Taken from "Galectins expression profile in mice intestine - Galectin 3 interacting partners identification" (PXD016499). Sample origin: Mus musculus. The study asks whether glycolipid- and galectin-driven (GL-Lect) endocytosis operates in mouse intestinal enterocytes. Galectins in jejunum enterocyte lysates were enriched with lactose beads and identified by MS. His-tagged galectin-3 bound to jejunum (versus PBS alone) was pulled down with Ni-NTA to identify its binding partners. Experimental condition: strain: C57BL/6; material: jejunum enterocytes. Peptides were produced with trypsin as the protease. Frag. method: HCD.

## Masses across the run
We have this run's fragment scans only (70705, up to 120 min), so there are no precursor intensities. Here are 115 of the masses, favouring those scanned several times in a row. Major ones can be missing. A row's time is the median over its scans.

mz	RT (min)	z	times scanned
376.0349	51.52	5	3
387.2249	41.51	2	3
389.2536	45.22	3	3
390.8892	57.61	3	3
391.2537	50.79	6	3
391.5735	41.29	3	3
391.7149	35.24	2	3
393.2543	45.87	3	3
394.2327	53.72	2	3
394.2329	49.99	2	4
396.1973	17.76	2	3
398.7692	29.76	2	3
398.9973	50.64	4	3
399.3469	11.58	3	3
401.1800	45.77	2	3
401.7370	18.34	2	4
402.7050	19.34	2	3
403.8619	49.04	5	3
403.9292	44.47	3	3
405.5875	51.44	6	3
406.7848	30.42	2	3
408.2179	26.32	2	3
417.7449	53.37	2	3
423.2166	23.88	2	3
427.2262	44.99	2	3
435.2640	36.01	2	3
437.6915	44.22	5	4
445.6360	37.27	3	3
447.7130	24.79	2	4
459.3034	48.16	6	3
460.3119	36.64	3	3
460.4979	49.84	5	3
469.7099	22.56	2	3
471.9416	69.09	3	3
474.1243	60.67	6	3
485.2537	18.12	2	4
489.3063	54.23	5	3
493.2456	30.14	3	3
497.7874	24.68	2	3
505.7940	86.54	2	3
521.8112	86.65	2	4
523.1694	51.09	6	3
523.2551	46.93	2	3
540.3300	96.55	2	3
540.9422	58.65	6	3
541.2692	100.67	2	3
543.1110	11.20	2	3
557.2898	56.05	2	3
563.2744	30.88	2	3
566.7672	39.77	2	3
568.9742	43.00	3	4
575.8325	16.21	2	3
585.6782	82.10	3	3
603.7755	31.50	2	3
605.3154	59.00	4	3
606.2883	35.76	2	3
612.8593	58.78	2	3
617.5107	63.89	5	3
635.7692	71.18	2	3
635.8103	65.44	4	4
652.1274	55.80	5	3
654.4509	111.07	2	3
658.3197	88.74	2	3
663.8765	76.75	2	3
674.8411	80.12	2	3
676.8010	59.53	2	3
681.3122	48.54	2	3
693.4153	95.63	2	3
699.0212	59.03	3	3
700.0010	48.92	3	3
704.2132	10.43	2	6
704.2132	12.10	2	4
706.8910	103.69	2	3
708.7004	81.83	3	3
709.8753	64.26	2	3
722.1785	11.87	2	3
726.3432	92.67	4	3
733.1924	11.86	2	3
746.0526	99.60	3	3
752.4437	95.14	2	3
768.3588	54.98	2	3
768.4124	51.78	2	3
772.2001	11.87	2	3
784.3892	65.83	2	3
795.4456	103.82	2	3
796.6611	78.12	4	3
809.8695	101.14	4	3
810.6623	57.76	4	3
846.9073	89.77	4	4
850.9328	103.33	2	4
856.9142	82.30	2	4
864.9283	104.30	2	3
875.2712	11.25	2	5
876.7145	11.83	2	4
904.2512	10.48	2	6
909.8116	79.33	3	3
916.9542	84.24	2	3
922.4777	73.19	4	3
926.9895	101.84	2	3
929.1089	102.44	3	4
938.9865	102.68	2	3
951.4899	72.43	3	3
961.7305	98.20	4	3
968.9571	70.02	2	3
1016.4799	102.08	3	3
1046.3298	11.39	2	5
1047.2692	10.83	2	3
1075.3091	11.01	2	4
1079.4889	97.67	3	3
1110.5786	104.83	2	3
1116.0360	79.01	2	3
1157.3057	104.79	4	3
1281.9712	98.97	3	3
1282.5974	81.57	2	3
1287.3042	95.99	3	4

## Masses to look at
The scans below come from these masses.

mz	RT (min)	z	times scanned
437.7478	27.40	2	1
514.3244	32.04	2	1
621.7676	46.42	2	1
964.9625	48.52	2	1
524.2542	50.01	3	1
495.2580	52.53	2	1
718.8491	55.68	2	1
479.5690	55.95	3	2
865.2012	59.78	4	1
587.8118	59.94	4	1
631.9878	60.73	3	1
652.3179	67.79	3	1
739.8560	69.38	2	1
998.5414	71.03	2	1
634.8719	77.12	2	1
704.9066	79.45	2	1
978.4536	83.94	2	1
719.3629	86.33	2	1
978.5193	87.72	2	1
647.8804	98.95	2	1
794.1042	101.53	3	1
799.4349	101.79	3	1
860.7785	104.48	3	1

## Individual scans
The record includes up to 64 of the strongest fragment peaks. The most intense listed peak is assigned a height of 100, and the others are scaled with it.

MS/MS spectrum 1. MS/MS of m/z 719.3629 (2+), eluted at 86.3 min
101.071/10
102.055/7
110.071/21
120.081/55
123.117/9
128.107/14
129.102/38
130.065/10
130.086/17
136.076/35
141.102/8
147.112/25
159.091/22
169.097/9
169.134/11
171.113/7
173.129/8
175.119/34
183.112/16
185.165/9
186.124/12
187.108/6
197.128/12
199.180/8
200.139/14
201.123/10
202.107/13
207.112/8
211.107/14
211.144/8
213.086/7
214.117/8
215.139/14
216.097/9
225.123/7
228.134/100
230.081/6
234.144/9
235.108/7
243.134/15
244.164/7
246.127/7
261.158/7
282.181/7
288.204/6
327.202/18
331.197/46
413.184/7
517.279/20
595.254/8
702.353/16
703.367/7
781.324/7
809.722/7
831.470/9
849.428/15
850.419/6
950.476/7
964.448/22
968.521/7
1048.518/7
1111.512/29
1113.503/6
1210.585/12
Fragment ions: 228.134 is b2, 120.081 is F immonium, 331.197 is y3, 129.102 is y1-H2O, 1111.512 is y9, 147.112 is y1, 159.091 is W immonium, 964.448 is y8, 517.279 is y4, 327.202 is b3, 130.086 is y1-NH3, 702.353 is y6, 849.428 is y7, 211.107 is b2-NH3, 200.139 is a2, 186.124 is internal-NV-CO, 1210.585 is y10, 101.071 is Q immonium, 234.144 is y2, 214.117 is internal-NV
Top hit: INVFDFGQWPSK (0.99)

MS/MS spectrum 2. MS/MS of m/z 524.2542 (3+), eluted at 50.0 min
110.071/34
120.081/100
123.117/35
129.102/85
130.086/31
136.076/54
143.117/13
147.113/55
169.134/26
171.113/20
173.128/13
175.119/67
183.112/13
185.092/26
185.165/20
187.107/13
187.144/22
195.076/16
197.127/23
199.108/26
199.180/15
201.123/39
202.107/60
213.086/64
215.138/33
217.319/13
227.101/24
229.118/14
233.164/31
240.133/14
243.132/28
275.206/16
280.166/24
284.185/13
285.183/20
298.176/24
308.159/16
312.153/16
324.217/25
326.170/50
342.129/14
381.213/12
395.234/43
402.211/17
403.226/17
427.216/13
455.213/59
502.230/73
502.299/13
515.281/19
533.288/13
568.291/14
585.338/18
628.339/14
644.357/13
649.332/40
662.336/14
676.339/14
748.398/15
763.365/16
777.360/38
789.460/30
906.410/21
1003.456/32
Fragment ions: 129.102 is y1-H2O, 502.230 is y8++, 213.086 is b2, 455.213 is b4, 147.113 is y1, 326.170 is b3, 777.360 is y6, 1003.456 is y8, 130.086 is y1-NH3, 185.092 is a2, 298.176 is a3, 906.410 is y7, 515.281 is y4-H2O, 195.076 is b2-H2O, 275.206 is y2, 308.159 is b3-H2O, 568.291 is b5, 662.336 is y5, 342.129 is internal-PED, 427.216 is a4, 533.288 is y4
Top hit: [Delta:H(2)C(2)]-EGLELPEDEEEKK (0.90)

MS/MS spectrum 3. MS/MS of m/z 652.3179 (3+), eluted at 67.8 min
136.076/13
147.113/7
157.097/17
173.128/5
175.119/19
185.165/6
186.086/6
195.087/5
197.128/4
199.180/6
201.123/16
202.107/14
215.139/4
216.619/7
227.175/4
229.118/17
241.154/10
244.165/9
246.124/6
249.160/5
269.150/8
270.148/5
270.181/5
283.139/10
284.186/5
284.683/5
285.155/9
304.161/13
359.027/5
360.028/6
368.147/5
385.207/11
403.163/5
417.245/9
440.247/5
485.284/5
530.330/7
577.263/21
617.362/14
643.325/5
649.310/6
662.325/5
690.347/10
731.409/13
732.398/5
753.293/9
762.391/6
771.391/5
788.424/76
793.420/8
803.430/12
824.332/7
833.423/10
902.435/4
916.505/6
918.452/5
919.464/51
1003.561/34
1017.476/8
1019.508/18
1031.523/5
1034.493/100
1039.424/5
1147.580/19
Fragment ions: 577.263 is y5, 803.430 is y7, 690.347 is y6, 753.293 is b7, 147.113 is y1, 824.332 is b8, 916.505 is y8, 1039.424 is b10, 368.147 is b7-H2O++
Top hit: [Acetyl]-HC[Carbamidomethyl]ASPSAASQLILPDSMK (0.35)

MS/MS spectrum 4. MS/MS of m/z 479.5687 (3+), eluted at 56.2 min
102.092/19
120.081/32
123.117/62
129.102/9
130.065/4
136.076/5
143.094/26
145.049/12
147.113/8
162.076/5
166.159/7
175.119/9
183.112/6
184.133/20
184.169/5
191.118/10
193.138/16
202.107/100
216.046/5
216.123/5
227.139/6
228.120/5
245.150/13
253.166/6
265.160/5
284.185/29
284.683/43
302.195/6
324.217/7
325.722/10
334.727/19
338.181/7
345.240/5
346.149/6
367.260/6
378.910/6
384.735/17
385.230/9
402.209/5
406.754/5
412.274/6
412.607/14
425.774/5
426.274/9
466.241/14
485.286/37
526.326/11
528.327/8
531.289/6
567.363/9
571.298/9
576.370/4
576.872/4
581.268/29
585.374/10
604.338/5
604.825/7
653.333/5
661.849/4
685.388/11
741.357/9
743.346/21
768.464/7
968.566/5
Fragment ions: 581.268 is y4, 743.346 is b6, 466.241 is y3, 571.298 is b4, 175.119 is y1, 338.181 is y2, 253.166 is b2-NH3, 136.076 is Y immonium
Top hit: IRWDDGLDQYR (0.90)

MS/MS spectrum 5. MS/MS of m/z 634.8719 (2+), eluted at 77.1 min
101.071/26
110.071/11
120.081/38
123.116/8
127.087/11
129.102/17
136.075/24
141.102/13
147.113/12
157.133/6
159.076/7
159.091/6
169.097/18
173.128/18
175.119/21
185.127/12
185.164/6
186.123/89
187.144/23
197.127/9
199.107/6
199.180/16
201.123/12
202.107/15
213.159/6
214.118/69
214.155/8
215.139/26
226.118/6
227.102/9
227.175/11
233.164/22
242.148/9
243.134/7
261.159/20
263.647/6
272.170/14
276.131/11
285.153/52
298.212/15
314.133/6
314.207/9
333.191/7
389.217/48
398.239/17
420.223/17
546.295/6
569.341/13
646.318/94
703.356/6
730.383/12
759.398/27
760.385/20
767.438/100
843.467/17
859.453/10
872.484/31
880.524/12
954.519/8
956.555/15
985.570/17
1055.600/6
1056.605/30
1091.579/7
Fragment ions: 767.438 is y7, 389.217 is b3, 120.081 is F immonium, 101.071 is Q immonium, 233.164 is a2, 175.119 is y1, 261.159 is b2, 569.341 is y5, 880.524 is y8
Top hit: LFQLPTPPLSR (0.99)
Apparently also in the isolation window: NVAILIPESWK, 2+, precursor 635.36. Ions: 147.113 is y1, 214.118 is b2, 285.153 is b3, 333.191 is y2, 398.239 is b4, 420.223 is y3, 646.318 is y5, 759.398 is y6, 872.484 is y7, 985.570 is y8, 1056.605 is y9

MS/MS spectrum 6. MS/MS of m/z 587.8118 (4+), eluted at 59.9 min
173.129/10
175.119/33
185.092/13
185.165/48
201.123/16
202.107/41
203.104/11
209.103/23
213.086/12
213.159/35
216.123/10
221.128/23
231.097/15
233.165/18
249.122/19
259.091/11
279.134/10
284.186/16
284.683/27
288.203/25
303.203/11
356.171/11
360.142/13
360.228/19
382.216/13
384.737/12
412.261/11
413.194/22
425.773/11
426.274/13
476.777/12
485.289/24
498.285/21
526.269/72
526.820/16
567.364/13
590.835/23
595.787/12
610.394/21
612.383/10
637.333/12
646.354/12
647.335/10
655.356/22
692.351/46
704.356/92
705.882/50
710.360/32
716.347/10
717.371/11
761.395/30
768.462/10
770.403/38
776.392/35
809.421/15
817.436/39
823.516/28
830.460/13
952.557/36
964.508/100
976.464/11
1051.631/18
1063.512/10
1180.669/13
Fragment ions: 526.269 is b5, 705.882 is y13++, 692.351 is b7-H2O, 770.403 is y14++, 952.557 is y9, 710.360 is b7, 761.395 is y14-H2O++, 823.516 is y8, 209.103 is b2, 590.835 is y11++, 413.194 is b4, 655.356 is y12++, 498.285 is a5, 610.394 is y6, 1051.631 is y10, 809.421 is b8, 1180.669 is y11, 360.142 is internal-ETE, 646.354 is y12-H2O++, 476.777 is y9++, 356.171 is b3, 412.261 is y8++, 303.203 is y3
Top hit: AHFGLPSVETEEVEGRPPIGVK (0.99)

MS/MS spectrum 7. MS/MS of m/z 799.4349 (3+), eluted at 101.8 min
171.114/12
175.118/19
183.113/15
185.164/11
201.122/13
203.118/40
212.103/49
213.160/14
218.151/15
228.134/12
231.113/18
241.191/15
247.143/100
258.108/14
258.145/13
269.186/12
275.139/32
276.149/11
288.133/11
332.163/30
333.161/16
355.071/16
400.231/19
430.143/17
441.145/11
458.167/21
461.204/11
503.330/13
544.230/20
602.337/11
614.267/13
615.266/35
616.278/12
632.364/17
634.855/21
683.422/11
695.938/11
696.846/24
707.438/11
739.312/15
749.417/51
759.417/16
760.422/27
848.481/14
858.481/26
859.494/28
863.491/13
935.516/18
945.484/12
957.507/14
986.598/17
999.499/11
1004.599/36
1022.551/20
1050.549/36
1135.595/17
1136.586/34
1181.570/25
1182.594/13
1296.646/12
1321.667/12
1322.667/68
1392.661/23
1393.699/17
Fragment ions: 749.417 is y7, 1050.549 is y10, 1004.599 is b9, 1181.570 is y11, 696.846 is y13++, 1392.661 is y13, 458.167 is internal-PNMD, 935.516 is y9, 986.598 is b9-H2O, 241.191 is a2, 218.151 is y2, 848.481 is y8, 201.122 is y2-NH3, 269.186 is b2, 707.438 is b6
Top hit: [Acetyl]-ILNKPVPSLPNMDSVFAEAIAK (0.30)

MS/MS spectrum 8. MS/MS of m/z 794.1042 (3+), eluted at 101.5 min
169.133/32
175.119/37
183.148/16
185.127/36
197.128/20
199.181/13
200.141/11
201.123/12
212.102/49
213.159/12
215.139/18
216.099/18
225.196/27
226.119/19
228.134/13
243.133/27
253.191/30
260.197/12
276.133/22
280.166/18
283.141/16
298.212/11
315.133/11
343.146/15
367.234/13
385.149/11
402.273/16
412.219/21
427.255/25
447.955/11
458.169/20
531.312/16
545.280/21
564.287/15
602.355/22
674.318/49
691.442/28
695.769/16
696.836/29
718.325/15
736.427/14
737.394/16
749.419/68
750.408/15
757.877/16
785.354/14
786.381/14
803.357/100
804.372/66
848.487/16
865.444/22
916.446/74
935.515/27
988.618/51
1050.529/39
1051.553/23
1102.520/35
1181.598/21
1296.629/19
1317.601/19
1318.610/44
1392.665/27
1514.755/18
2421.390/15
Fragment ions: 749.419 is y7, 988.618 is b9, 1050.529 is y10, 253.191 is b2, 696.836 is y13++, 691.442 is b6, 935.515 is y9, 1392.665 is y13, 225.196 is a2, 602.355 is y6, 412.219 is internal-SLPN, 1181.598 is y11, 458.169 is internal-PNMD, 848.487 is y8, 531.312 is y5, 402.273 is y4, 367.234 is b3, 201.123 is y2-NH3, 200.141 is y2-H2O
Top hit: [Delta:H(2)C(2)]-ILNKPVPSLPNMDSVFAEAIAK (0.85)

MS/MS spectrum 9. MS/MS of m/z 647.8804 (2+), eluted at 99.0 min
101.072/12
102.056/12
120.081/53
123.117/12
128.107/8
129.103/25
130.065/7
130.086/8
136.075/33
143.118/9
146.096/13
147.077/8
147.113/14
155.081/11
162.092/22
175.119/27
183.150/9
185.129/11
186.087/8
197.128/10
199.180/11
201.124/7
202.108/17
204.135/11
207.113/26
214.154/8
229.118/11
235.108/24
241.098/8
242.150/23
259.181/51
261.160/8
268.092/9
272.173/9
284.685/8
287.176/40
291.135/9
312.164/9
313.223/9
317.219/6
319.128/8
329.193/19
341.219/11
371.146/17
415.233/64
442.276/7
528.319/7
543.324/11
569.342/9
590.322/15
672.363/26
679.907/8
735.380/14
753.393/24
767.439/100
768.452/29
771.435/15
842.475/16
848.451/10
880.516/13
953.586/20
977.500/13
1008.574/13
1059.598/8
Against scan 5, the neutral mass is about 26.02 Da heavier. Shared peaks include scan 5's y1, y5, y7 and y8. Moved by the same mass: that scan's b2 to 287.176, b3 to 415.233.
Fragment ions: 767.439 is y7, 415.233 is b3, 120.081 is F immonium, 259.181 is a2, 287.176 is b2, 175.119 is y1, 1008.574 is y9, 880.516 is y8, 101.072 is Q immonium, 569.342 is y5, 528.319 is b4
Top hit: [Delta:H(2)C(2)]-LFQLPTPPLSR (0.80)

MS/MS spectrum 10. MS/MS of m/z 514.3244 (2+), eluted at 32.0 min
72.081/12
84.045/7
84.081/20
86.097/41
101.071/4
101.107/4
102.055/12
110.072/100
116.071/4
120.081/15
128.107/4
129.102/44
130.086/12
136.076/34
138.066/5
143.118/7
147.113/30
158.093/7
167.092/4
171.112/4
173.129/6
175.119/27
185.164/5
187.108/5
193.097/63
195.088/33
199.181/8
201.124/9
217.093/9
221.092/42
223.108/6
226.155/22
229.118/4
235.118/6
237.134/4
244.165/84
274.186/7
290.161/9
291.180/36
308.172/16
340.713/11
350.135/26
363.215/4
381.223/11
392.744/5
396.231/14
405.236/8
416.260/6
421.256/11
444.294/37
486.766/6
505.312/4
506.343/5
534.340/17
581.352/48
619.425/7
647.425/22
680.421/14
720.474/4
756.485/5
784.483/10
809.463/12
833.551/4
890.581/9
Fragment ions: 110.072 is H immonium, 244.165 is y2, 129.102 is y1-H2O, 86.097 is L/I immonium, 195.088 is b2, 147.113 is y1, 647.425 is b6, 226.155 is y2-H2O, 84.081 is K-NH3 immonium, 534.340 is b5, 308.172 is b3, 130.086 is y1-NH3, 421.256 is b4, 381.223 is y3, 784.483 is b7, 290.161 is b3-H2O, 890.581 is y8, 619.425 is a6, 392.744 is b7++, 756.485 is a7, 506.343 is a5, 101.107 is K immonium, 363.215 is y3-H2O, 167.092 is a2, 720.474 is y6
Top hit: HGLLLIHPK (0.99)

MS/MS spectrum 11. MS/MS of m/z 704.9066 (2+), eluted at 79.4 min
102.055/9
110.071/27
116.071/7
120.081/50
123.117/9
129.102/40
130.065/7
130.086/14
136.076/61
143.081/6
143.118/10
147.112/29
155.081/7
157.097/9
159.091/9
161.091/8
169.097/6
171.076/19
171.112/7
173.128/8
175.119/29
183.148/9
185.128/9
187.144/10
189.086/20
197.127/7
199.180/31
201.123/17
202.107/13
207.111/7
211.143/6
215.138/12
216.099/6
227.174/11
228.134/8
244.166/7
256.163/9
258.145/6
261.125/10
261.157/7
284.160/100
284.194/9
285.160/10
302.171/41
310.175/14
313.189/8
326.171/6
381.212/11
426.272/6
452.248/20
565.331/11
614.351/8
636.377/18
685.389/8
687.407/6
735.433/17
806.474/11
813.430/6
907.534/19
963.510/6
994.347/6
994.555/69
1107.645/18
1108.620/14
Fragment ions: 284.160 is b3-H2O, 994.555 is y10, 136.076 is Y immonium, 302.171 is b3, 129.102 is y1-H2O, 199.180 is internal-LI-CO, 147.112 is y1, 452.248 is y4, 189.086 is b2, 907.534 is y9, 171.076 is b2-H2O, 1107.645 is y11, 636.377 is y6, 201.123 is internal-IS, 735.433 is y7, 310.175 is y2, 130.086 is y1-NH3, 215.138 is internal-TL, 381.212 is y3, 565.331 is y5, 227.174 is internal-LI, 806.474 is y8, 187.144 is internal-TL-CO, 143.118 is internal-AV-CO, 284.194 is internal-VAL, 256.163 is internal-ALA, 185.128 is internal-AL, 173.128 is internal-IS-CO, 161.091 is a2, 171.112 is internal-AV, 197.127 is internal-TL-H2O, 143.081 is internal-AA
Top hit: STLISTAVALAAYK (0.99)

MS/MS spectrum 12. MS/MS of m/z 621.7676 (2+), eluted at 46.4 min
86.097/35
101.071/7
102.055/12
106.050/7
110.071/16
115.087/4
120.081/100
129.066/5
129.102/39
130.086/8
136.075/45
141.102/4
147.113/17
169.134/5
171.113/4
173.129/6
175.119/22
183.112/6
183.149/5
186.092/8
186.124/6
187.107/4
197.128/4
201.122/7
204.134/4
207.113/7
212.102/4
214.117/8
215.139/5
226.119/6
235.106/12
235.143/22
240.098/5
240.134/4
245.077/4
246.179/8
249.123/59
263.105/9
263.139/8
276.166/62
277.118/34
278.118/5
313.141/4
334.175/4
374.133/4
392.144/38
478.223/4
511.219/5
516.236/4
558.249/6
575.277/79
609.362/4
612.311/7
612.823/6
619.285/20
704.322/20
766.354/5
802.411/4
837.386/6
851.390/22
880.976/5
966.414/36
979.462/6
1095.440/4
Fragment ions: 120.081 is F immonium, 575.277 is y5, 276.166 is y2, 249.123 is a2, 392.144 is b3, 966.414 is y8, 277.118 is b2, 851.390 is y7, 175.119 is y1, 704.322 is y6, 102.055 is E immonium, 558.249 is y5-NH3, 478.223 is y4, 245.077 is internal-ED, 374.133 is b3-H2O
Top hit: FEDFEPSDTR (0.99)

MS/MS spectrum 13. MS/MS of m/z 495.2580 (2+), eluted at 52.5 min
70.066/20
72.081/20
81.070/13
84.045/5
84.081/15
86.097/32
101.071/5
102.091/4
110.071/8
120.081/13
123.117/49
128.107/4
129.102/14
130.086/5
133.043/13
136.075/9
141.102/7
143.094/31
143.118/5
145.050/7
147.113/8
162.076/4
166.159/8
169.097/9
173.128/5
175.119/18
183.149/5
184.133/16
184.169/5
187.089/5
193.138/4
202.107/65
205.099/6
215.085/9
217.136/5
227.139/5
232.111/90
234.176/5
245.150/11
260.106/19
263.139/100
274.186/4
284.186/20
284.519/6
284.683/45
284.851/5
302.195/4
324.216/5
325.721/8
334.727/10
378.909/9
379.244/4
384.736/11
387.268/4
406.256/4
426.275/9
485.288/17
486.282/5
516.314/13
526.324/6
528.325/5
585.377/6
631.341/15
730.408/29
Fragment ions: 232.111 is a2, 86.097 is L/I immonium, 730.408 is y6, 72.081 is V immonium, 260.106 is b2, 175.119 is y1, 631.341 is y5, 516.314 is y4, 133.043 is a1, 84.045 is E-H2O immonium, 387.268 is y3, 274.186 is y2
Top hit: C[Carbamidomethyl]VVDELVR (0.99)

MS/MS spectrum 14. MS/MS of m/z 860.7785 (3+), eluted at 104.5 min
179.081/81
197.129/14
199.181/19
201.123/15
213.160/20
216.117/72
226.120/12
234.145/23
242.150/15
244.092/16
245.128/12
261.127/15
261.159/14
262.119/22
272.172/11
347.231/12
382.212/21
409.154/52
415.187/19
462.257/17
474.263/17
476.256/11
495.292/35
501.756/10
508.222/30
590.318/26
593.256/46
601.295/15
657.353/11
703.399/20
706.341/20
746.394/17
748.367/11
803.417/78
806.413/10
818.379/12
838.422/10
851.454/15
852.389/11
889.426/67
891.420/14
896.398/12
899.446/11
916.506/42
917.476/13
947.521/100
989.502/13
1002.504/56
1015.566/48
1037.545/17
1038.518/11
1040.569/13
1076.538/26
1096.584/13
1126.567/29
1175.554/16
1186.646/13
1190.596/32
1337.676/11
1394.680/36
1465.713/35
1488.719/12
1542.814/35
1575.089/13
Fragment ions: 947.521 is y8, 889.426 is b9, 1002.504 is b10, 409.154 is b3, 1394.680 is y12, 1465.713 is y13, 495.292 is internal-PVGGAI, 1190.596 is y10, 508.222 is b4, 590.318 is y5, 234.145 is y2, 262.119 is b2, 382.212 is internal-PVGGA, 703.399 is y6, 474.263 is y8++, 462.257 is y4, 242.150 is internal-GAI, 601.295 is internal-PFIQD, 1186.646 is b12, 818.379 is b8, 347.231 is y3, 1337.676 is y11
Top hit: NFM[Oxidation]VPVGGAIIAGFNEPFIQDISK (0.99)

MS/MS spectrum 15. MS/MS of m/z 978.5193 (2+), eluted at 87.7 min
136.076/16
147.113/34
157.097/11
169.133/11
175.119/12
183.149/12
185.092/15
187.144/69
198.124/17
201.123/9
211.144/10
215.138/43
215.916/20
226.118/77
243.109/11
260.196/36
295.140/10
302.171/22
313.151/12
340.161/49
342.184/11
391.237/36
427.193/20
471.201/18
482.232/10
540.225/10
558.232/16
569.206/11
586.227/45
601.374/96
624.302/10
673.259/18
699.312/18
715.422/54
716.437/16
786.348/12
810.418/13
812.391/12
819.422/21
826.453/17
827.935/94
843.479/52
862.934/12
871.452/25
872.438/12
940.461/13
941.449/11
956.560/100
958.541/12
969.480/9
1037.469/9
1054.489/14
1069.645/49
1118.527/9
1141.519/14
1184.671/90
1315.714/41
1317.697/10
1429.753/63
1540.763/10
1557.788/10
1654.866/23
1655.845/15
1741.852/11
Fragment ions: 956.560 is y8, 601.374 is y5, 827.935 is y14++, 1184.671 is y10, 226.118 is internal-PQ, 187.144 is a2, 1429.753 is y12, 715.422 is y6, 843.479 is y7, 1069.645 is y9, 340.161 is internal-PQN, 586.227 is internal-PQNMD, 215.138 is b2, 1315.714 is y11, 391.237 is y3, 260.196 is y2, 147.113 is y1, 871.452 is y15++, 1654.866 is y14, 302.171 is b3, 819.422 is y14-NH3++, 427.193 is internal-SPQN, 699.312 is internal-PQNMDI, 471.201 is internal-PQNM, 198.124 is internal-PQ-CO, 826.453 is y7-NH3, 185.092 is internal-SP, 183.149 is internal-PL-CO, 313.151 is internal-SPQ, 862.934 is y15-NH3++, 243.109 is internal-QN, 342.184 is internal-PLM, 157.097 is internal-SP-CO, 624.302 is b6-NH3, 211.144 is internal-PL, 295.140 is internal-SPQ-H2O, 201.123 is internal-IS
Top hit: TISPQNMDILQNPLMIK (0.99)

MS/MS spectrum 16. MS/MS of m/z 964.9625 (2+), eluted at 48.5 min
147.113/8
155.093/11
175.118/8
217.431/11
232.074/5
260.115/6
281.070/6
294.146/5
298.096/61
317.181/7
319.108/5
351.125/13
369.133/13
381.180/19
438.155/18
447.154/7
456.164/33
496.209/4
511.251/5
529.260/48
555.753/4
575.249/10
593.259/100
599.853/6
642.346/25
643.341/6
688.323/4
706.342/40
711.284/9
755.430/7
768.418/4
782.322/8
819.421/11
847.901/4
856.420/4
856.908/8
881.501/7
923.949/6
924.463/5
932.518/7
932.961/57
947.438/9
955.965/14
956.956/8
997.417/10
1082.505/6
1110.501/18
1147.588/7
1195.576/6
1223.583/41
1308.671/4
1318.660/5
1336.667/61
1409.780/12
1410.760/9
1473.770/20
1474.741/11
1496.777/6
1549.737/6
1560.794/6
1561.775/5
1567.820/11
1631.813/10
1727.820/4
Fragment ions: 593.259 is y5, 1336.667 is b13, 298.096 is b2, 932.961 is parent-CH4SO++, 529.260 is y5-CH4SO, 1223.583 is b12, 706.342 is y6, 456.164 is b4, 642.346 is y6-CH4SO, 1473.770 is y14, 381.180 is y3, 438.155 is b4-H2O, 1110.501 is b11, 955.965 is parent-H2O++, 369.133 is b3, 351.125 is b3-H2O, 819.421 is y7, 1567.820 is y16-CH4SO, 997.417 is b10, 1631.813 is y16, 575.249 is y5-H2O, 711.284 is b7, 147.113 is y1, 782.322 is b8, 1147.588 is y10, 447.154 is internal-PDSM[Oxidation], 317.181 is y3-CH4SO, 932.518 is y8, 755.430 is y7-CH4SO, 1082.505 is a11, 1560.794 is y15, 1318.660 is b13-H2O, 294.146 is y2, 232.074 is internal-C[Carbamidomethyl]A, 319.108 is internal-C[Carbamidomethyl]AS, 496.209 is y4, 1308.671 is a13, 555.753 is b11++, 688.323 is y6-H2O
Top hit: HC[Carbamidomethyl]ASPSAASQLILPDSM[Oxidation]K (0.99)

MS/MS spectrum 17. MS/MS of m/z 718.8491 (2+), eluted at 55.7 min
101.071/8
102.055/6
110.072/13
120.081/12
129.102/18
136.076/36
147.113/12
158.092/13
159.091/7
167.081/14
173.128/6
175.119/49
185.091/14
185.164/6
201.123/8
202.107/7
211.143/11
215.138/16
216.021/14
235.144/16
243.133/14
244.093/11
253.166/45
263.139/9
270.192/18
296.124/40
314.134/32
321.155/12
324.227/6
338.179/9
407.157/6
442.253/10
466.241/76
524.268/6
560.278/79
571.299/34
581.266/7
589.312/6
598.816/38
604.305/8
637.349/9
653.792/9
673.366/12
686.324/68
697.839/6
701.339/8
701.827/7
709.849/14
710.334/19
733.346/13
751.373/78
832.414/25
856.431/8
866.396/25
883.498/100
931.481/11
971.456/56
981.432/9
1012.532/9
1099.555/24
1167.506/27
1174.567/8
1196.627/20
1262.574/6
The same neutral mass as scan 4, in a different charge state. Recurring here: scan 4's b4, y1, y2, y3 and y4.
Fragment ions: 751.373 is y6, 466.241 is y3, 686.324 is b5, 971.456 is b8, 175.119 is y1, 253.166 is b2-NH3, 136.076 is Y immonium, 571.299 is b4, 1167.506 is y9, 866.396 is y7, 710.334 is parent-NH3++, 270.192 is b2, 709.849 is parent-H2O++, 158.092 is y1-NH3, 321.155 is y2-NH3, 244.093 is internal-DQ, 981.432 is y8, 653.792 is y10-NH3++, 338.179 is y2, 101.071 is Q immonium, 856.431 is b7, 159.091 is W immonium, 581.266 is y4, 1262.574 is b10, 407.157 is internal-DQY
Top hit: IRWDDGLDQYR (0.99)

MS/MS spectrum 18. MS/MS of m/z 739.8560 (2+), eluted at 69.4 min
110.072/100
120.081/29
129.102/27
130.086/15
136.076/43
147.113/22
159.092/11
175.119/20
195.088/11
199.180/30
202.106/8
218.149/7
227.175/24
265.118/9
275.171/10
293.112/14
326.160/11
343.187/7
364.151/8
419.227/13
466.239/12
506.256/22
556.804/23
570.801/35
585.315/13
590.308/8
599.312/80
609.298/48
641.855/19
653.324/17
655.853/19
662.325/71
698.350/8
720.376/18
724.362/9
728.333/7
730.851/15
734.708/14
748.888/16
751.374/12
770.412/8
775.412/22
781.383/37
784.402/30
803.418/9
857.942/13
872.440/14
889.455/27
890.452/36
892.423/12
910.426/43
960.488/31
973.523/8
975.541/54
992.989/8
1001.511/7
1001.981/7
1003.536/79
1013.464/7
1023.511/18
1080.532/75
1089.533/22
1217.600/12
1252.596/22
Fragment ions: no ion series assigned
Top hit: unknown

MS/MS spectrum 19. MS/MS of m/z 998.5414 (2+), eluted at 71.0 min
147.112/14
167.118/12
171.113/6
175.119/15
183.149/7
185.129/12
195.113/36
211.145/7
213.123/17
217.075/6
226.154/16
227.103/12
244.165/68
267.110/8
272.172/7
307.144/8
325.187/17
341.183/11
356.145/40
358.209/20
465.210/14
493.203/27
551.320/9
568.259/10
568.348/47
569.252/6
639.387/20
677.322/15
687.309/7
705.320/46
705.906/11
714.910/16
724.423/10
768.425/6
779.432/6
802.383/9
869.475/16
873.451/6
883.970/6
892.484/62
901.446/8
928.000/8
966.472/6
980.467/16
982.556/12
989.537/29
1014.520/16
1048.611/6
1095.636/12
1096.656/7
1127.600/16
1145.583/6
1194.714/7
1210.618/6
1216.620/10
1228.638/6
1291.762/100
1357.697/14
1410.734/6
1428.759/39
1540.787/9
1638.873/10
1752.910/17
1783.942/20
Fragment ions: 1291.762 is y12, 244.165 is y2, 892.484 is y16++, 568.348 is y5, 705.320 is b6, 356.145 is internal-PEE, 1428.759 is b13, 195.113 is b2-H2O, 989.537 is parent-H2O++, 493.203 is internal-PEEH, 639.387 is y6, 358.209 is y3, 1783.942 is y16, 325.187 is internal-PLN, 213.123 is b2, 1752.910 is b16, 714.910 is y13++, 1014.520 is b9, 1127.600 is b10, 869.475 is y8, 226.154 is y2-H2O, 677.322 is a6, 1357.697 is b12, 147.112 is y1, 227.103 is internal-PE, 185.129 is a2, 1095.636 is y10, 982.556 is y9, 705.906 is y13-H2O++, 341.183 is y3-NH3, 568.259 is b5, 1638.873 is b15, 551.320 is y5-NH3, 802.383 is b7, 267.110 is internal-EH, 901.446 is b8, 928.000 is y17++, 211.145 is internal-PL, 183.149 is internal-PL-CO, 687.309 is b6-H2O, 1194.714 is y11, 768.425 is y7, 1410.734 is b13-H2O, 1228.638 is b11, 779.432 is y14++, 873.451 is a8, 883.970 is y16-NH3++
Top hit: [Acetyl]-VAPEEHPVLLTEAPLNPK (0.85)

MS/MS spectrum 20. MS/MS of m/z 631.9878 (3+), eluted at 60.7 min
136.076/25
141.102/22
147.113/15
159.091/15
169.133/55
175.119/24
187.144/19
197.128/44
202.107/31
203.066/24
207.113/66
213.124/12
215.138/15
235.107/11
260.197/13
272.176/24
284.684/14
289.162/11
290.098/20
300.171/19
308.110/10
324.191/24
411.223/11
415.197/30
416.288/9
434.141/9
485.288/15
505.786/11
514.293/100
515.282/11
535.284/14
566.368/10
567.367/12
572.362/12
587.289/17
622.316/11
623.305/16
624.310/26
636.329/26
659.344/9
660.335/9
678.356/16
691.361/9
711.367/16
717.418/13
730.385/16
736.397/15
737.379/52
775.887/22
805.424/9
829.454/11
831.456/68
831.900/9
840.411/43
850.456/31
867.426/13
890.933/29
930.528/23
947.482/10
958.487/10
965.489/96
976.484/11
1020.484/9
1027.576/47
Fragment ions: 197.128 is b2-H2O, 840.411 is y13++, 890.933 is y14++, 136.076 is Y immonium, 175.119 is y1, 775.887 is y12++, 187.144 is a2, 711.367 is y11++, 215.138 is b2, 159.091 is W immonium, 572.362 is y4, 831.900 is y13-NH3++
Top hit: LTEENGTWYLDQIRR (0.90)
Apparently also in the isolation window: SFPVNSDVGVLK, 2+, precursor 631.34. Ions: 147.113 is y1, 235.107 is b2, 260.197 is y2, 416.288 is y4, 717.418 is y7, 831.456 is y8, 930.528 is y9, 1027.576 is y10

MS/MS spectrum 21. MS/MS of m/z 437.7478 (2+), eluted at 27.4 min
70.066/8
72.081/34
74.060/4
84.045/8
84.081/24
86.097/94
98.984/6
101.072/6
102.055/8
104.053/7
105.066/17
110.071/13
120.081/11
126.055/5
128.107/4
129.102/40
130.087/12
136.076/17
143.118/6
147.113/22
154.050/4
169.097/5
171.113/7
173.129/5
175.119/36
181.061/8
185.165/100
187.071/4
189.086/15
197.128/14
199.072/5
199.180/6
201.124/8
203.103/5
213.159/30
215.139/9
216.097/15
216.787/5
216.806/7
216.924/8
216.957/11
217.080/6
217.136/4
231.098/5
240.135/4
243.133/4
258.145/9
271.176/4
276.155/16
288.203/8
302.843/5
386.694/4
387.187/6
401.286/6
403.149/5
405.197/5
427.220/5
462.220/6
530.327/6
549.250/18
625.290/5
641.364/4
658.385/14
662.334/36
Fragment ions: 185.165 is a2, 86.097 is L/I immonium, 129.102 is y1-H2O, 662.334 is y6, 72.081 is V immonium, 213.159 is b2, 84.081 is K-NH3 immonium, 147.113 is y1, 549.250 is y5, 276.155 is y2, 130.087 is y1-NH3, 258.145 is y2-H2O, 102.055 is E immonium, 84.045 is E-H2O immonium, 201.124 is internal-IS, 387.187 is y3-H2O, 462.220 is y4, 403.149 is internal-SGEE, 173.129 is internal-IS-CO, 405.197 is y3, 187.071 is internal-GE
Top hit: VIISGEEK (0.99)

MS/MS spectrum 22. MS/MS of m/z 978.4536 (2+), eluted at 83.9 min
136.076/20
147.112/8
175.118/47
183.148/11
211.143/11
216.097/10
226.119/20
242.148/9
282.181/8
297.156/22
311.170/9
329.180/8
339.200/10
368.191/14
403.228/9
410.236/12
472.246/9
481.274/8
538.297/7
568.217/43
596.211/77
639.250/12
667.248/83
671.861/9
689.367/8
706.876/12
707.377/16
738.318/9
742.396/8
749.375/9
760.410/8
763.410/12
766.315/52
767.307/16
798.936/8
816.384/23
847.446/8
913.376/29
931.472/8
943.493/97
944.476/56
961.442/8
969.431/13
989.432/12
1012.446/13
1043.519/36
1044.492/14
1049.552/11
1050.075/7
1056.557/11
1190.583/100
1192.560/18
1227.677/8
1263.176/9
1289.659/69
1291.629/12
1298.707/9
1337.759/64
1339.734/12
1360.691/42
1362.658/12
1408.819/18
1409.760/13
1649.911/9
Fragment ions: 1190.583 is y9, 667.248 is b6, 596.211 is b5, 1289.659 is y10, 766.315 is b7, 175.118 is y1, 568.217 is a5, 1360.691 is y11, 1043.519 is y8, 913.376 is b8, 816.384 is y6, 136.076 is Y immonium, 969.431 is parent-H2O++, 1012.446 is b9, 639.250 is a6, 216.097 is internal-QS, 749.375 is y12++, 403.228 is y3, 738.318 is a7
Top hit: C[Pyro-carbamidomethyl]LSDHAVFVQSYYLDR (0.70)

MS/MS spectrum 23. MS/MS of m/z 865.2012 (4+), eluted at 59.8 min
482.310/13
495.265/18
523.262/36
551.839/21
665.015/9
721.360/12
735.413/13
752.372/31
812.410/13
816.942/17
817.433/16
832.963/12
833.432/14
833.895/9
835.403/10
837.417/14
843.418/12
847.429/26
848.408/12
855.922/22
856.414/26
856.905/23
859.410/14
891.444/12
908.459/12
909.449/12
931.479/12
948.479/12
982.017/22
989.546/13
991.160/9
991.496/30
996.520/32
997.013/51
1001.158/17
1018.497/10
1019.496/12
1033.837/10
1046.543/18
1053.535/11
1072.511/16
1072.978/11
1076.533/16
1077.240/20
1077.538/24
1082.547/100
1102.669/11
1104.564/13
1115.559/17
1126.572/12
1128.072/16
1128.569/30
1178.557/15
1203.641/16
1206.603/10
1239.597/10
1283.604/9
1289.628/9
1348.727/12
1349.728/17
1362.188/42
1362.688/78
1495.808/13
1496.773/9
Fragment ions: 1082.547 is y29+++, 1362.688 is y24++ isotope, 1362.188 is y24++, 752.372 is y18+++, 1128.569 is y18++ isotope, 982.017 is y16++, 551.839 is y9++, 1046.543 is y17++, 816.942 is y13++, 1115.559 is y30+++, 1349.728 is y11 isotope, 1203.641 is b13, 1128.072 is y18++, 1178.557 is b22++, 735.413 is b7, 1104.564 is b12, 482.310 is y4, 1495.808 is y12, 931.479 is y15++, 909.449 is b25+++, 1348.727 is y11, 908.459 is y24+++, 1102.669 is y9, 1053.535 is y28+++
Top hit: LVSGIQHPGSAGVYETTQHFMDIKEHLHVVK (0.99)

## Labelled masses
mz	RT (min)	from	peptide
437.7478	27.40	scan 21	VIISGEEK
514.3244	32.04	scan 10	HGLLLIHPK
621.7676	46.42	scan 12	FEDFEPSDTR
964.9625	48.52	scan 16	HC[Carbamidomethyl]ASPSAASQLILPDSM[Oxidation]K
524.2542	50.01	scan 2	[Delta:H(2)C(2)]-EGLELPEDEEEKK
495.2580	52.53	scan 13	C[Carbamidomethyl]VVDELVR
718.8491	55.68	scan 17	IRWDDGLDQYR
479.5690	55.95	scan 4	IRWDDGLDQYR
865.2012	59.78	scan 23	LVSGIQHPGSAGVYETTQHFMDIKEHLHVVK
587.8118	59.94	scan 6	AHFGLPSVETEEVEGRPPIGVK
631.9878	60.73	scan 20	LTEENGTWYLDQIRR
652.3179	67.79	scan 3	[Acetyl]-HC[Carbamidomethyl]ASPSAASQLILPDSMK (only a guess)
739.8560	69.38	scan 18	unknown
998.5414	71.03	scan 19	[Acetyl]-VAPEEHPVLLTEAPLNPK
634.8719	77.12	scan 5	LFQLPTPPLSR
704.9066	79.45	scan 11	STLISTAVALAAYK
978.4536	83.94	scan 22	C[Pyro-carbamidomethyl]LSDHAVFVQSYYLDR (uncertain)
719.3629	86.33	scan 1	INVFDFGQWPSK
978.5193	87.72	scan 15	TISPQNMDILQNPLMIK
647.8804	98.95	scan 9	[Delta:H(2)C(2)]-LFQLPTPPLSR (uncertain)
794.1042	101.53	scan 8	[Delta:H(2)C(2)]-ILNKPVPSLPNMDSVFAEAIAK
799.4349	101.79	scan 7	[Acetyl]-ILNKPVPSLPNMDSVFAEAIAK (only a guess)
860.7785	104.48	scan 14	NFM[Oxidation]VPVGGAIIAGFNEPFIQDISK